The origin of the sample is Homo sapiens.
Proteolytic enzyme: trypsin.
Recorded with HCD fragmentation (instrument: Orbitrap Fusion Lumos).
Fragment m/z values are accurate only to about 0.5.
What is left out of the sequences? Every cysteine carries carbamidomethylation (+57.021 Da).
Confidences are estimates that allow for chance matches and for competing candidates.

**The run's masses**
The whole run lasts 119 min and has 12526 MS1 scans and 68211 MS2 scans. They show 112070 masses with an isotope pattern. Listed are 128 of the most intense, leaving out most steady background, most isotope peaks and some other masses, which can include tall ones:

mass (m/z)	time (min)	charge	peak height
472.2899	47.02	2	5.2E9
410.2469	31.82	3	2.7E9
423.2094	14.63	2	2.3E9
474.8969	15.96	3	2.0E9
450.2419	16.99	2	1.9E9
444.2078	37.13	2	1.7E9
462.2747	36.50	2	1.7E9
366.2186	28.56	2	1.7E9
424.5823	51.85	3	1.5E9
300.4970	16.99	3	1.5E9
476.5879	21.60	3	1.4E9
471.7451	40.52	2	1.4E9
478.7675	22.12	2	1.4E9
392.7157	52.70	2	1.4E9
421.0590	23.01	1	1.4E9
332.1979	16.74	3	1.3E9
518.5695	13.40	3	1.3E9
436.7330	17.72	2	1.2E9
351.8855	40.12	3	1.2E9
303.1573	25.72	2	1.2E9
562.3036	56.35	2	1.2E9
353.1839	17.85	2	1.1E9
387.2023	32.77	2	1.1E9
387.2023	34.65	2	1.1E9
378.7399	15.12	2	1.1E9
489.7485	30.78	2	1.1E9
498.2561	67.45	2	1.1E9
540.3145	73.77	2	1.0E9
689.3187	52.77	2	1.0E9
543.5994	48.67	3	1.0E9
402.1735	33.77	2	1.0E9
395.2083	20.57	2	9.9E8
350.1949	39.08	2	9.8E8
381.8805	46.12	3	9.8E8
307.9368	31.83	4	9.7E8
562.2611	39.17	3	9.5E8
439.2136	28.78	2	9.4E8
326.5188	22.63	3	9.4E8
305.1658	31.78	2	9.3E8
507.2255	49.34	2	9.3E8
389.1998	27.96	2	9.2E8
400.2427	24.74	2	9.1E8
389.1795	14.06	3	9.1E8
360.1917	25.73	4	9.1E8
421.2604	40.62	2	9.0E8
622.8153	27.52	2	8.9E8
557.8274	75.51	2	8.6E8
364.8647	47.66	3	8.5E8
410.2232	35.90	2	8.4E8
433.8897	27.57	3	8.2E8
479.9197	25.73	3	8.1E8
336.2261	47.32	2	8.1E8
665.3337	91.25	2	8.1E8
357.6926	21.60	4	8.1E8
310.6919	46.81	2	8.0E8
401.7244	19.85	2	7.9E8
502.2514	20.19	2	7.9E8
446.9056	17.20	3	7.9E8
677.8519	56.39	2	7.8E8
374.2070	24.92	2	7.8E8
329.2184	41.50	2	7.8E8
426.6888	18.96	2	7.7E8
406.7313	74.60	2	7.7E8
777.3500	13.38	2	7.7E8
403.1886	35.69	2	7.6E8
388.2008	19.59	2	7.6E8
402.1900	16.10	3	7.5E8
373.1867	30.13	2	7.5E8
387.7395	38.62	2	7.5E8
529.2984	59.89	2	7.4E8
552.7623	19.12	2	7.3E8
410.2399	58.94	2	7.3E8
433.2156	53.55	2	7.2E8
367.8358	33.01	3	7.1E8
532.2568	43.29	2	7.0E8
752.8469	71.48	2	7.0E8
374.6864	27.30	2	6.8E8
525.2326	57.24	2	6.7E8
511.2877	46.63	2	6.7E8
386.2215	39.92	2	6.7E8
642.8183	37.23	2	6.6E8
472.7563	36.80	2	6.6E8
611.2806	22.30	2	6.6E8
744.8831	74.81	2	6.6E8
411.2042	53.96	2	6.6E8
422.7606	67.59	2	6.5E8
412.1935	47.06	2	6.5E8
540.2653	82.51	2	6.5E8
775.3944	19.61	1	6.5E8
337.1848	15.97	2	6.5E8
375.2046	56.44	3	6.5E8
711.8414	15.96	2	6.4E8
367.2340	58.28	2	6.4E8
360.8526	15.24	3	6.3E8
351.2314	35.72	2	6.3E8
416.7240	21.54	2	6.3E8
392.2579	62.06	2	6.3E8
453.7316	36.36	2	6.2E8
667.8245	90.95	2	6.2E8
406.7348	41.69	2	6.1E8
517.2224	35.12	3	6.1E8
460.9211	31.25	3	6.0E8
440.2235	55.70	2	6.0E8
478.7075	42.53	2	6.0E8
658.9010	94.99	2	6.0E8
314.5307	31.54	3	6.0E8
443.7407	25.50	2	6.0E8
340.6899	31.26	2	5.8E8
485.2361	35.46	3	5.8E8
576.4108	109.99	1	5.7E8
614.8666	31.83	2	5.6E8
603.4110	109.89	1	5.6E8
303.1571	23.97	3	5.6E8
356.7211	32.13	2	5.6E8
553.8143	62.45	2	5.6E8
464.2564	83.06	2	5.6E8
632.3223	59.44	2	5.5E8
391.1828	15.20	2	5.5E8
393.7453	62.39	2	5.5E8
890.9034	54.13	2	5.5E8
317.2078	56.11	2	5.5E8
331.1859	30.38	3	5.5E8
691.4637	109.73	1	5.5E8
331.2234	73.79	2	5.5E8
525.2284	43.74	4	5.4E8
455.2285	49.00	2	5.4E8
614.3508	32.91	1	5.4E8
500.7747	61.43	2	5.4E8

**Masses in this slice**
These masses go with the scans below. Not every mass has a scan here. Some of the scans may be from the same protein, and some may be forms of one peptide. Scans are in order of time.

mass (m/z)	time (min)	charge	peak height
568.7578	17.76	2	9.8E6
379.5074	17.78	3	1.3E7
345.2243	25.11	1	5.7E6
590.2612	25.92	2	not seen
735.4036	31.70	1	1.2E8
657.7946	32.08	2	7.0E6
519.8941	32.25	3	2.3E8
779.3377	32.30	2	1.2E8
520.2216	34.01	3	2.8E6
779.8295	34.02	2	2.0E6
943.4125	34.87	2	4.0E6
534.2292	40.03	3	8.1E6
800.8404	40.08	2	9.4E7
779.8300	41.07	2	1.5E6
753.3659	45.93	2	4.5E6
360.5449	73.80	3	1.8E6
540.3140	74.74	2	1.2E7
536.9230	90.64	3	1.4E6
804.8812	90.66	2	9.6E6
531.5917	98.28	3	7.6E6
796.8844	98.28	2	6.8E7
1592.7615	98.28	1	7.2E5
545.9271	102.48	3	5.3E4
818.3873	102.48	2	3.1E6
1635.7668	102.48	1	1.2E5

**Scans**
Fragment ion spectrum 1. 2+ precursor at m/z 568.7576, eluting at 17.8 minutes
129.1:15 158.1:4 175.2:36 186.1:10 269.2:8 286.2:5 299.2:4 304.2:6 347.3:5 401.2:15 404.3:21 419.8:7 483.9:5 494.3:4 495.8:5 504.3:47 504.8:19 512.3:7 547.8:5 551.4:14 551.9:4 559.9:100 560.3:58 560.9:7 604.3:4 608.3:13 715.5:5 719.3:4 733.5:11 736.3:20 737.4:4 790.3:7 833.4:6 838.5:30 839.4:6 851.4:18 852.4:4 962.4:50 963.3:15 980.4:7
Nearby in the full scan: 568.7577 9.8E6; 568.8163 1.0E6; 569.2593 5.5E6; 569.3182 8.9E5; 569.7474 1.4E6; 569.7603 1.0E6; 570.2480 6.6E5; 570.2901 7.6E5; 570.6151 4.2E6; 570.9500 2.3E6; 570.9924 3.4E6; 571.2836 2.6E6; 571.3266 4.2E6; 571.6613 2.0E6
Proposed peptide: ERDQGGFGDR (0.99)
From: Far upstream element-binding protein 2 (KHSRP, Q92945)
Fragment matches: {"559.9": "p-H2O++", "962.4": "b9", "504.3": "y9++", "175.2": "y1", "736.3": "y7", "851.4": "y8", "963.3": "b9 M+1", "401.2": "b3", "551.4": "y5", "608.3": "y6", "269.2": "b2-NH3", "512.3": "b4-NH3", "790.3": "b7", "833.4": "y8-H2O", "347.3": "y3", "286.2": "b2", "737.4": "y7 M+1", "494.3": "y4", "852.4": "y8 M+1", "719.3": "y7-NH3", "158.1": "y1-NH3"}

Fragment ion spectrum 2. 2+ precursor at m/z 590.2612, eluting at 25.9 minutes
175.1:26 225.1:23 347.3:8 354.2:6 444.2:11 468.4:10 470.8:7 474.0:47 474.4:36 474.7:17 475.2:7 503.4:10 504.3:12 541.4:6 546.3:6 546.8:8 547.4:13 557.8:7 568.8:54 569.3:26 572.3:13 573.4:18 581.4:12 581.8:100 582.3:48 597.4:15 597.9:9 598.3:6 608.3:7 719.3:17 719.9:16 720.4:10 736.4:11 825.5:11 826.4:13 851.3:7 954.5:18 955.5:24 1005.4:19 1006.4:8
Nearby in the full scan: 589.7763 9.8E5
Against scan 1, the neutral mass is about 43.01 Da heavier. Shared peaks include scan 1's y1, y3, y6, y7, y8 and y9++. Moved by the same mass: that scan's b3 to 444.2, b9 to 1005.4.
Proposed peptide: [Carbamyl]-ERDQGGFGDR (0.70)
From: Far upstream element-binding protein 2 (KHSRP, Q92945), if the peptide is right
Fragment matches: {"175.1": "y1", "1005.4": "b9", "719.3": "y7-NH3", "572.3": "b4", "581.4": "p-H2O++", "504.3": "y9++", "736.4": "y7", "444.2": "b3", "503.4": "b9++", "1006.4": "b9 M+1", "347.3": "y3", "851.3": "y8", "608.3": "y6"}

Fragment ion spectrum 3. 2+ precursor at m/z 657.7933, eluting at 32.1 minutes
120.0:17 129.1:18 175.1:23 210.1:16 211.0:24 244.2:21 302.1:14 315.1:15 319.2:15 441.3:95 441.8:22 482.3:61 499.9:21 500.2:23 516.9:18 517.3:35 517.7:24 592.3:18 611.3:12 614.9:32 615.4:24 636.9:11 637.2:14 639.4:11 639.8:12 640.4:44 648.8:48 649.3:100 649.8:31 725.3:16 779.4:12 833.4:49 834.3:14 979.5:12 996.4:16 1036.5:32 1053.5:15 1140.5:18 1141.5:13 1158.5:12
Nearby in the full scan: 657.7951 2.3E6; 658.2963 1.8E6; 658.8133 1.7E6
Proposed peptide: GGFGDRNEYGSR (0.99)
From: Far upstream element-binding protein 2 (KHSRP, Q92945)
Fragment matches: {"441.3": "y7++", "482.3": "y4", "833.4": "b8", "648.8": "p-H2O++", "1036.5": "y9-NH3 or b10-NH3", "175.1": "y1", "244.2": "y2-H2O or b3-H2O", "1140.5": "b11", "120.0": "imm(F)", "725.3": "y6", "996.4": "y8 or b9", "1053.5": "y9 or b10", "319.2": "y3 or b4", "302.1": "y3-NH3 or b4-NH3", "834.3": "b8 M+1", "1141.5": "b11 M+1", "611.3": "y5", "979.5": "y8-NH3 or b9-NH3"}

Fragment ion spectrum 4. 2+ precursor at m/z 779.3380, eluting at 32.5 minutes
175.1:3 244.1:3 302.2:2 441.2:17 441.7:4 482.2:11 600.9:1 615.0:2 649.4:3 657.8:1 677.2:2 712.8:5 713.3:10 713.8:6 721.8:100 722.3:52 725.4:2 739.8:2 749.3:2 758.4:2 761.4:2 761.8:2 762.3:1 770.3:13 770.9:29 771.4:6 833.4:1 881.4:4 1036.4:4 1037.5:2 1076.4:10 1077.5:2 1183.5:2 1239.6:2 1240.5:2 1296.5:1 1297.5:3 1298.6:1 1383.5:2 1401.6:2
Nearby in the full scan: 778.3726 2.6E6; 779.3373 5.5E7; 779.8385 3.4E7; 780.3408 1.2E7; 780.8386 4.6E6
Against scan 3, this peptide measures about 243.09 Da heavier. Recurring here: scan 3's y1, y4, y6 and y7++. Moved by the same mass: scan 3's b8 to 1076.4 (b10 here), b11 to 1383.5 (b13 here).
Proposed peptide: DQGGFGDRNEYGSR (0.99)
From: Far upstream element-binding protein 2 (KHSRP, Q92945)
Fragment matches: {"721.8": "y13++", "441.2": "y7++", "770.3": "p-H2O++", "482.2": "y4", "1076.4": "b10", "712.8": "y13-H2O++", "1036.4": "y9-NH3", "881.4": "y7", "1297.5": "y12-NH3", "175.1": "y1", "1077.5": "b10 M+1", "1240.5": "y11-NH3", "677.2": "b7", "725.4": "y6", "1383.5": "b13", "1037.5": "y9-NH3 M+1", "833.4": "b8", "1298.6": "y12-NH3 M+1"}

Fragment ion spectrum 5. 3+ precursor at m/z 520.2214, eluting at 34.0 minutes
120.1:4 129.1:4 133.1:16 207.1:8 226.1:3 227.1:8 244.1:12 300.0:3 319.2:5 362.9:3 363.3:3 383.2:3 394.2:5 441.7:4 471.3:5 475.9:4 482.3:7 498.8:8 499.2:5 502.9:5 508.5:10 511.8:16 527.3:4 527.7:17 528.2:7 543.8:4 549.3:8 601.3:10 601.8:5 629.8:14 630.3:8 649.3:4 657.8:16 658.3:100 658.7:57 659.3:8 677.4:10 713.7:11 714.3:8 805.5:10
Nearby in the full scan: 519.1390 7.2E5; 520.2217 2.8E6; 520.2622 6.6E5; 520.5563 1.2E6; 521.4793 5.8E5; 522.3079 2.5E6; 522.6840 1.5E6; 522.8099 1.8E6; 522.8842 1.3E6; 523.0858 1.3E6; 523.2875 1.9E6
Against scan 4, this peptide measures about 0.98 Da heavier. Shared peaks include scan 4's b7, y4 and y7++.
Proposed peptide: DQGGFGDRN[Deamidated]EYGSR (0.90)
From: Far upstream element-binding protein 2 (KHSRP, Q92945)
Fragment matches: {"658.3": "y12++", "527.7": "y9++", "629.8": "y11++", "244.1": "b2", "601.3": "y10++", "677.4": "b7", "227.1": "b2-NH3", "482.3": "y4", "319.2": "y3", "499.2": "y8++", "441.7": "y7++", "120.1": "imm(F)", "226.1": "b2-H2O"}

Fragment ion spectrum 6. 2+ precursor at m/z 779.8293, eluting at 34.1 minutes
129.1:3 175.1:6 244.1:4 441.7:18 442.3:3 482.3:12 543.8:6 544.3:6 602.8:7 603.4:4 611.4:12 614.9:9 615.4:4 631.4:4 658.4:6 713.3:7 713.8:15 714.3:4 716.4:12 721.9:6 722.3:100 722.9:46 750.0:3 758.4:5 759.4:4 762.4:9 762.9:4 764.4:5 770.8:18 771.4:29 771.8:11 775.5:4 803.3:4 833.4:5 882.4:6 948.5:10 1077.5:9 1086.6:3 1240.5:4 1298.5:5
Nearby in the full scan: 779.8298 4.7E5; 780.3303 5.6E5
The same neutral mass as scan 5, at another charge and at about the same time. The peaks in common include scan 5's b2, y4, y7++ and y12++.
Proposed peptide: DQGGFGDRN[Deamidated]EYGSR (0.60)
From: Far upstream element-binding protein 2 (KHSRP, Q92945), if the peptide is right
Fragment matches: {"722.3": "y13++", "441.7": "y7++", "770.8": "p-H2O++", "482.3": "y4", "611.4": "y5", "948.5": "b9", "1077.5": "b10", "713.3": "y13-H2O++", "175.1": "y1", "882.4": "y7", "658.4": "y12++", "544.3": "b6-H2O", "1298.5": "y12-NH3", "833.4": "b8", "244.1": "b2", "1240.5": "b11"}

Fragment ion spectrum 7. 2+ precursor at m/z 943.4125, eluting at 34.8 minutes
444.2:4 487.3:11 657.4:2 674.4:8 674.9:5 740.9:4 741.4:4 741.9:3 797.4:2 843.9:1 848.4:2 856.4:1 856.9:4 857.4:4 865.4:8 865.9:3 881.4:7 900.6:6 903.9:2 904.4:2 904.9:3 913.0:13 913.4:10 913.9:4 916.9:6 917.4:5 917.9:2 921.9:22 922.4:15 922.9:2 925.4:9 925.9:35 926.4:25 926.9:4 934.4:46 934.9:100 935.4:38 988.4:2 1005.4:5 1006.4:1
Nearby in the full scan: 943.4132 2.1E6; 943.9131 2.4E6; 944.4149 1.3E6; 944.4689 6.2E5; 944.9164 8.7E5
Proposed peptide: [Carbamyl]-ERDQGGFGDRNEYGSR (0.35)
From: Far upstream element-binding protein 2 (KHSRP, Q92945), if the peptide is right
Fragment matches: {"934.9": "p-H2O++", "881.4": "y7", "1005.4": "b9", "857.4": "y15++", "444.2": "b3", "1006.4": "b9 M+1"}

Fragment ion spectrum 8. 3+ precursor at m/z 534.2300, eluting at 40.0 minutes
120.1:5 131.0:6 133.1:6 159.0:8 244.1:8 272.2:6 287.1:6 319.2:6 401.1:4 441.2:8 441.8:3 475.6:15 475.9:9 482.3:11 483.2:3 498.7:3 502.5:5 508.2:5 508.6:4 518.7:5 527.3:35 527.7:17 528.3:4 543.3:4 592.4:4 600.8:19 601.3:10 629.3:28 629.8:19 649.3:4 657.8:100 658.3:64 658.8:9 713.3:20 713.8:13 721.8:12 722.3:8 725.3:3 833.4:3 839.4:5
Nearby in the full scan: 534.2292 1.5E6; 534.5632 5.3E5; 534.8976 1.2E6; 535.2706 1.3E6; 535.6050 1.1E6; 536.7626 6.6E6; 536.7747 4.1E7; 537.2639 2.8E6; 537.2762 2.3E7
Compared with scan 4, this peptide measures about 43.01 Da heavier. Recurring here: that scan's y4, y6, y7++ and y13++.
Proposed peptide: [Carbamyl]-DQGGFGDRNEYGSR (0.90)
From: Far upstream element-binding protein 2 (KHSRP, Q92945)
Fragment matches: {"657.8": "y12++", "527.3": "y9++", "629.3": "y11++", "600.8": "y10++", "713.8": "b13++", "721.8": "y13++", "482.3": "y4", "159.0": "b1", "441.2": "y7++", "244.1": "y2-H2O", "131.0": "a1", "287.1": "b2", "319.2": "y3", "120.1": "imm(F)", "483.2": "y4 M+1", "725.3": "y6", "498.7": "y8++"}

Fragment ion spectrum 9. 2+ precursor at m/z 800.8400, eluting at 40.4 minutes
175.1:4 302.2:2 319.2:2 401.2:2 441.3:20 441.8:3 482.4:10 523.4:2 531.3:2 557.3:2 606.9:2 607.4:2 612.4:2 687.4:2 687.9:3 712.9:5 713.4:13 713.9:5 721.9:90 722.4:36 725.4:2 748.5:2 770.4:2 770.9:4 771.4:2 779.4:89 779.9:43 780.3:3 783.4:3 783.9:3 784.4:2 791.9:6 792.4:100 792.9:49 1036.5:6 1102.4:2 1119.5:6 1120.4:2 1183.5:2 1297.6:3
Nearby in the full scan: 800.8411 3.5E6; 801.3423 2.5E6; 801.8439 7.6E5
The same neutral mass as scan 8, in a different charge state and at about the same time. Recurring here: scan 8's y3, y4, y6, y7++ and y13++.
Proposed peptide: [Carbamyl]-DQGGFGDRNEYGSR (0.85)
From: Far upstream element-binding protein 2 (KHSRP, Q92945)
Fragment matches: {"721.9": "y13++", "441.3": "y7++", "482.4": "y4", "1036.5": "y9-NH3", "791.9": "p-H2O++", "1119.5": "b10", "712.9": "y13-H2O++", "175.1": "y1", "1297.6": "y12-NH3", "725.4": "y6", "401.2": "b4", "1120.4": "b10 M+1", "319.2": "y3"}

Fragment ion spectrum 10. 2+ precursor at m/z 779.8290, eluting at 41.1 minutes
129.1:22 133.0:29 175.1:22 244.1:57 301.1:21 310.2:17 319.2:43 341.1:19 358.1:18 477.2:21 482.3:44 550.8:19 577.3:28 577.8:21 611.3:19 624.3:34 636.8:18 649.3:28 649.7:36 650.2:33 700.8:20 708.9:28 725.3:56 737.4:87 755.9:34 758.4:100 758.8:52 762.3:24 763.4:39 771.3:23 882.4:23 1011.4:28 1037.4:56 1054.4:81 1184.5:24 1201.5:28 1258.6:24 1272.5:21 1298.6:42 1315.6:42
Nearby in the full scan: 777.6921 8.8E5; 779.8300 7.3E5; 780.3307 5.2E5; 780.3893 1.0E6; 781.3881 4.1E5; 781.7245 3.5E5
The same neutral mass as scan 5, in a different charge state, but 7 min later. A modification may sit on another residue here, which would move the fragments between the two sites. Recurring here: that scan's b2, y3 and y4.
Proposed peptide: DQGGFGDR[Deamidated]NEYGSR (0.90)
From: Far upstream element-binding protein 2 (KHSRP, Q92945)
Fragment matches: {"1054.4": "y9", "244.1": "b2", "1037.4": "y9-NH3", "725.3": "y6", "482.3": "y4", "319.2": "y3", "1298.6": "y12-NH3", "1315.6": "y12", "1201.5": "y10", "1184.5": "y10-NH3", "1258.6": "y11", "882.4": "y7", "175.1": "y1", "477.2": "a5", "301.1": "b3", "341.1": "b4-NH3", "611.3": "y5", "358.1": "b4"}

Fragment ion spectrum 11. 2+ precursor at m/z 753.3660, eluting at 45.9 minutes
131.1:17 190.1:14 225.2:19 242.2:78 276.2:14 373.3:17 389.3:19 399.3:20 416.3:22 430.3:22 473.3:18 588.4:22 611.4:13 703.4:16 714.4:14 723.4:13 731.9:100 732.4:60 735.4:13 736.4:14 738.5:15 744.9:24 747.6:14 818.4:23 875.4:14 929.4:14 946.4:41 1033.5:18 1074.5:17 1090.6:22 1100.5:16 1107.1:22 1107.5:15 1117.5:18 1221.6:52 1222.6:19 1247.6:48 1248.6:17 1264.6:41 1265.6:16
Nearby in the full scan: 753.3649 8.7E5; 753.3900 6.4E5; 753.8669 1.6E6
Proposed peptide: IQFK[Carbamyl]QDDGTGPEK (0.90)
From: Far upstream element-binding protein 2 (KHSRP, Q92945)
Fragment matches: {"242.2": "b2", "946.4": "y9", "1264.6": "y11", "818.4": "y8", "588.4": "y6", "430.3": "y4", "389.3": "b3", "225.2": "b2-NH3", "1117.5": "y10", "373.3": "y3", "703.4": "y7", "1265.6": "y11 M+1", "1100.5": "y10-NH3", "929.4": "y9-NH3", "276.2": "y2"}

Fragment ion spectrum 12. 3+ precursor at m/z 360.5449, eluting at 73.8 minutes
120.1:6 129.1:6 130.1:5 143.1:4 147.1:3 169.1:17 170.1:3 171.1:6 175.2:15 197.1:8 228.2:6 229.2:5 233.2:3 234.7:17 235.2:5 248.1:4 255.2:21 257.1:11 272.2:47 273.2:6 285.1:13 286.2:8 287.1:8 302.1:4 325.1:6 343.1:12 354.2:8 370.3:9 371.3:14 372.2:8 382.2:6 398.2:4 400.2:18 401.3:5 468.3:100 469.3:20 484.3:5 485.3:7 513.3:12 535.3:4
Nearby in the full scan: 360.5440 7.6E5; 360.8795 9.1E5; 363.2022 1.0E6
Proposed peptide: IGGGIDVPVPR (0.99)
From: Far upstream element-binding protein 2 (KHSRP, Q92945)
Fragment matches: {"468.3": "y4", "272.2": "y2", "255.2": "y2-NH3", "469.3": "y4 M+1", "234.7": "y4++", "175.2": "y1", "371.3": "y3", "285.1": "b4", "513.3": "b6", "257.1": "b6++ or a4", "354.2": "y3-NH3", "228.2": "b3", "171.1": "b2"}

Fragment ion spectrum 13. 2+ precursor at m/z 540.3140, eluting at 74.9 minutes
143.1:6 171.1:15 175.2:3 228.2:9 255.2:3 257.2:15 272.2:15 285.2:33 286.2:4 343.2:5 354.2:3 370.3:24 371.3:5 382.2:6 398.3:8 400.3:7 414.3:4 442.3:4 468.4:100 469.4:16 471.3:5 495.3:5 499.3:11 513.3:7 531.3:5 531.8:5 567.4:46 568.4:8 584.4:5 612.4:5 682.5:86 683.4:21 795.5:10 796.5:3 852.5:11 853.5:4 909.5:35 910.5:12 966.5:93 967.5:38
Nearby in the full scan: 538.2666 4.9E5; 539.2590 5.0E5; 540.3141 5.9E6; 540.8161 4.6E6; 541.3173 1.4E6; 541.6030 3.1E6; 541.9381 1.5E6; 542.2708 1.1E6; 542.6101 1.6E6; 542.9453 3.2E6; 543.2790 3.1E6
The same neutral mass as scan 12, at another charge. The peaks in common include that scan's b2, b3, b4, b6, y1, y2, y3 and y4.
Proposed peptide: IGGGIDVPVPR (0.99)
From: Far upstream element-binding protein 2 (KHSRP, Q92945)
Fragment matches: {"468.4": "y4", "966.5": "y10", "682.5": "y6", "567.4": "y5", "967.5": "y10 M+1", "909.5": "y9", "285.2": "b4", "370.3": "a5", "683.4": "y6 M+1", "469.4": "y4 M+1", "272.2": "y2", "257.2": "a4", "171.1": "b2", "910.5": "y9 M+1", "852.5": "y8", "795.5": "y7", "228.2": "b3", "568.4": "y5 M+1", "398.3": "b5", "513.3": "b6", "143.1": "a2", "531.3": "p-H2O++", "371.3": "y3", "584.4": "a7", "612.4": "b7", "495.3": "b6-H2O", "853.5": "y8 M+1", "796.5": "y7 M+1", "255.2": "y2-NH3", "175.2": "y1", "354.2": "y3-NH3"}

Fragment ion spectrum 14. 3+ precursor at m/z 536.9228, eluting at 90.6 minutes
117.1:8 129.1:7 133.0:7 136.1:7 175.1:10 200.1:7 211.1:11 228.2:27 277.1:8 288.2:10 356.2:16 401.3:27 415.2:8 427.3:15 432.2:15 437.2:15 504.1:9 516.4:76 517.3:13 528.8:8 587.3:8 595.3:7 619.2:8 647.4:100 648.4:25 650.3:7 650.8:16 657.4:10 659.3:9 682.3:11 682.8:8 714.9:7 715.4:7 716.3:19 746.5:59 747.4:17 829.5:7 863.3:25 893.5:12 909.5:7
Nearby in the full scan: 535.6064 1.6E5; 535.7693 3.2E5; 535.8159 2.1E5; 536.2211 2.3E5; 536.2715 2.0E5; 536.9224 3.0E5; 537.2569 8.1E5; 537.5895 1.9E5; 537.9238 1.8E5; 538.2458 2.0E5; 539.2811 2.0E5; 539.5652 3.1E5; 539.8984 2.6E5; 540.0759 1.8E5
Proposed peptide: VQQACEM[Oxidation]VMDILR (0.99)
From: Far upstream element-binding protein 2 (KHSRP, Q92945)
Fragment matches: {"647.4": "y5", "516.4": "y4", "746.5": "y6", "228.2": "b2", "401.3": "y3", "648.4": "y5 M+1", "863.3": "b7", "716.3": "b6", "747.4": "y6 M+1", "356.2": "b3", "427.3": "b4", "432.2": "b7++", "517.3": "y4 M+1", "893.5": "y7", "211.1": "b2-NH3", "682.3": "y11-H2O++", "175.1": "y1", "288.2": "y2", "587.3": "b5", "200.1": "a2"}

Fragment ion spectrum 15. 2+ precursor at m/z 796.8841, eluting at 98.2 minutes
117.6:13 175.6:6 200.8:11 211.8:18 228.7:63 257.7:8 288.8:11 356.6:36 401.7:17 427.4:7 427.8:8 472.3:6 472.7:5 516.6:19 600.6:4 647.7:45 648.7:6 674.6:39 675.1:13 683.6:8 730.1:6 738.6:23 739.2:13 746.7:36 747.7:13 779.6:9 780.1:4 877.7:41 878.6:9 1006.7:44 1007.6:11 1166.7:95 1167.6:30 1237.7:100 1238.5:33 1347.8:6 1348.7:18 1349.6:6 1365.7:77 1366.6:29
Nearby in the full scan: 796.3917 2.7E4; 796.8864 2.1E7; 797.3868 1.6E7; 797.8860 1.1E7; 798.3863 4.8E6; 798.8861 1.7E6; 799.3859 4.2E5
Relative to scan 14, this peptide measures about 15.99 Da lighter. The peaks in common include that scan's b3, b4, y1, y3, y4, y5 and y6. Moved by the same mass: scan 14's y7 to 877.7.
Proposed peptide: VQQACEMVMDILR (0.99)
From: Far upstream element-binding protein 2 (KHSRP, Q92945)
Fragment matches: {"1237.7": "y10", "1166.7": "y9", "1365.7": "y11", "647.7": "y5", "1006.7": "y8", "877.7": "y7", "674.6": "y11-H2O++", "356.6": "b3", "746.7": "y6", "1238.5": "y10 M+1", "1167.6": "y9 M+1", "1366.6": "y11 M+1", "738.6": "y12-H2O++", "516.6": "y4", "1348.7": "y11-NH3", "401.7": "y3", "747.7": "y6 M+1", "1007.6": "y8 M+1", "878.6": "y7 M+1", "683.6": "y11++", "427.4": "b4", "1347.8": "y11-H2O", "648.7": "y5 M+1", "1349.6": "y11-NH3 M+1", "175.6": "y1"}

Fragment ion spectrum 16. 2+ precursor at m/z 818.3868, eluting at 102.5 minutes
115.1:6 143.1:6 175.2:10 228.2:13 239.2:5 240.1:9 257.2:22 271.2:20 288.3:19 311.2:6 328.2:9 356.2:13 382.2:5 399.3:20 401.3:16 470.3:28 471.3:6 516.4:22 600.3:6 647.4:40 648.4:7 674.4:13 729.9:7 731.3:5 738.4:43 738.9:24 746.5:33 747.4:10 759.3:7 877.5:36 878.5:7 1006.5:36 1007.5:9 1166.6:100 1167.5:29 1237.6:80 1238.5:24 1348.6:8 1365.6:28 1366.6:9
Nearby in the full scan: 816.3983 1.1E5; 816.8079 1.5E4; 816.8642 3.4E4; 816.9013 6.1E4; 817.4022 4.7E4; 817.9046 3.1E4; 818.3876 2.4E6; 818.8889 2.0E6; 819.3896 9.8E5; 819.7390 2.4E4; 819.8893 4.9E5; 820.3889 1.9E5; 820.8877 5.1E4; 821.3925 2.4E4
Against scan 15, the neutral mass is about 43.01 Da heavier. Recurring here: scan 15's y4, y5, y6, y7, y8, y9, y10 and y11. Moved by the same mass: that scan's b3 to 399.3, b4 to 470.3.
Proposed peptide: [Carbamyl]-VQQACEMVMDILR (0.90)
From: Far upstream element-binding protein 2 (KHSRP, Q92945)
Fragment matches: {"1166.6": "y9", "1237.6": "y10", "738.4": "y12-H2O++", "647.4": "y5", "877.5": "y7", "1006.5": "y8", "746.5": "y6", "1167.5": "y9 M+1", "1365.6": "y11", "470.3": "b4", "1238.5": "y10 M+1", "516.4": "y4", "399.3": "b3", "271.2": "b2", "288.3": "y2", "401.3": "y3", "674.4": "y11-H2O++", "175.2": "y1", "1366.6": "y11 M+1", "1007.5": "y8 M+1", "1348.6": "b11", "648.4": "y5 M+1", "878.5": "y7 M+1", "759.3": "b6", "143.1": "b1", "115.1": "a1", "471.3": "b4 M+1", "731.3": "a6", "382.2": "b3-NH3"}

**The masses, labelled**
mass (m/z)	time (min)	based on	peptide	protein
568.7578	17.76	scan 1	ERDQGGFGDR	KHSRP
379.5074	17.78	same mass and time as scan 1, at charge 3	ERDQGGFGDR	KHSRP
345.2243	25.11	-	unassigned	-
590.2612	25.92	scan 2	[Carbamyl]-ERDQGGFGDR (uncertain)	KHSRP, if the peptide is right
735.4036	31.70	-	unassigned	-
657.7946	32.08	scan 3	GGFGDRNEYGSR	KHSRP
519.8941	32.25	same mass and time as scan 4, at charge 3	DQGGFGDRNEYGSR	KHSRP
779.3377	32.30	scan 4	DQGGFGDRNEYGSR	KHSRP
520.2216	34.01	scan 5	DQGGFGDRN[Deamidated]EYGSR	KHSRP
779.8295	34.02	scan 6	DQGGFGDRN[Deamidated]EYGSR (uncertain)	KHSRP, if the peptide is right
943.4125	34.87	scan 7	[Carbamyl]-ERDQGGFGDRNEYGSR (only a guess)	KHSRP, if the peptide is right
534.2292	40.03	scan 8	[Carbamyl]-DQGGFGDRNEYGSR	KHSRP
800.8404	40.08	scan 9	[Carbamyl]-DQGGFGDRNEYGSR	KHSRP
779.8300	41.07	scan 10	DQGGFGDR[Deamidated]NEYGSR	KHSRP
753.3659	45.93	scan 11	IQFK[Carbamyl]QDDGTGPEK	KHSRP
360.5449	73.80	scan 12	IGGGIDVPVPR	KHSRP
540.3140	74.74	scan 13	IGGGIDVPVPR	KHSRP
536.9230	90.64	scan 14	VQQACEM[Oxidation]VMDILR	KHSRP
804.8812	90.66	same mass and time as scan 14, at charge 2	VQQACEM[Oxidation]VMDILR	KHSRP
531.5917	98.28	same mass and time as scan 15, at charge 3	VQQACEMVMDILR	KHSRP
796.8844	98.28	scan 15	VQQACEMVMDILR	KHSRP
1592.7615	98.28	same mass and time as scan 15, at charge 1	VQQACEMVMDILR	KHSRP
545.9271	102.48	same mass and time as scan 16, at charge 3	[Carbamyl]-VQQACEMVMDILR	KHSRP
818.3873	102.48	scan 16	[Carbamyl]-VQQACEMVMDILR	KHSRP
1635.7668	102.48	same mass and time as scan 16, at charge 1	[Carbamyl]-VQQACEMVMDILR	KHSRP

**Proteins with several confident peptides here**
- Scans 1, 3, 4, 5, 8, 9, 10, 11, 12, 13, 14, 15 and 16: 6 peptides of Far upstream element-binding protein 2 (KHSRP, Q92945). These scans cover residues 292-331 and 356-368 of its 711 residues. Scans 2, 6 and 7 may belong here too.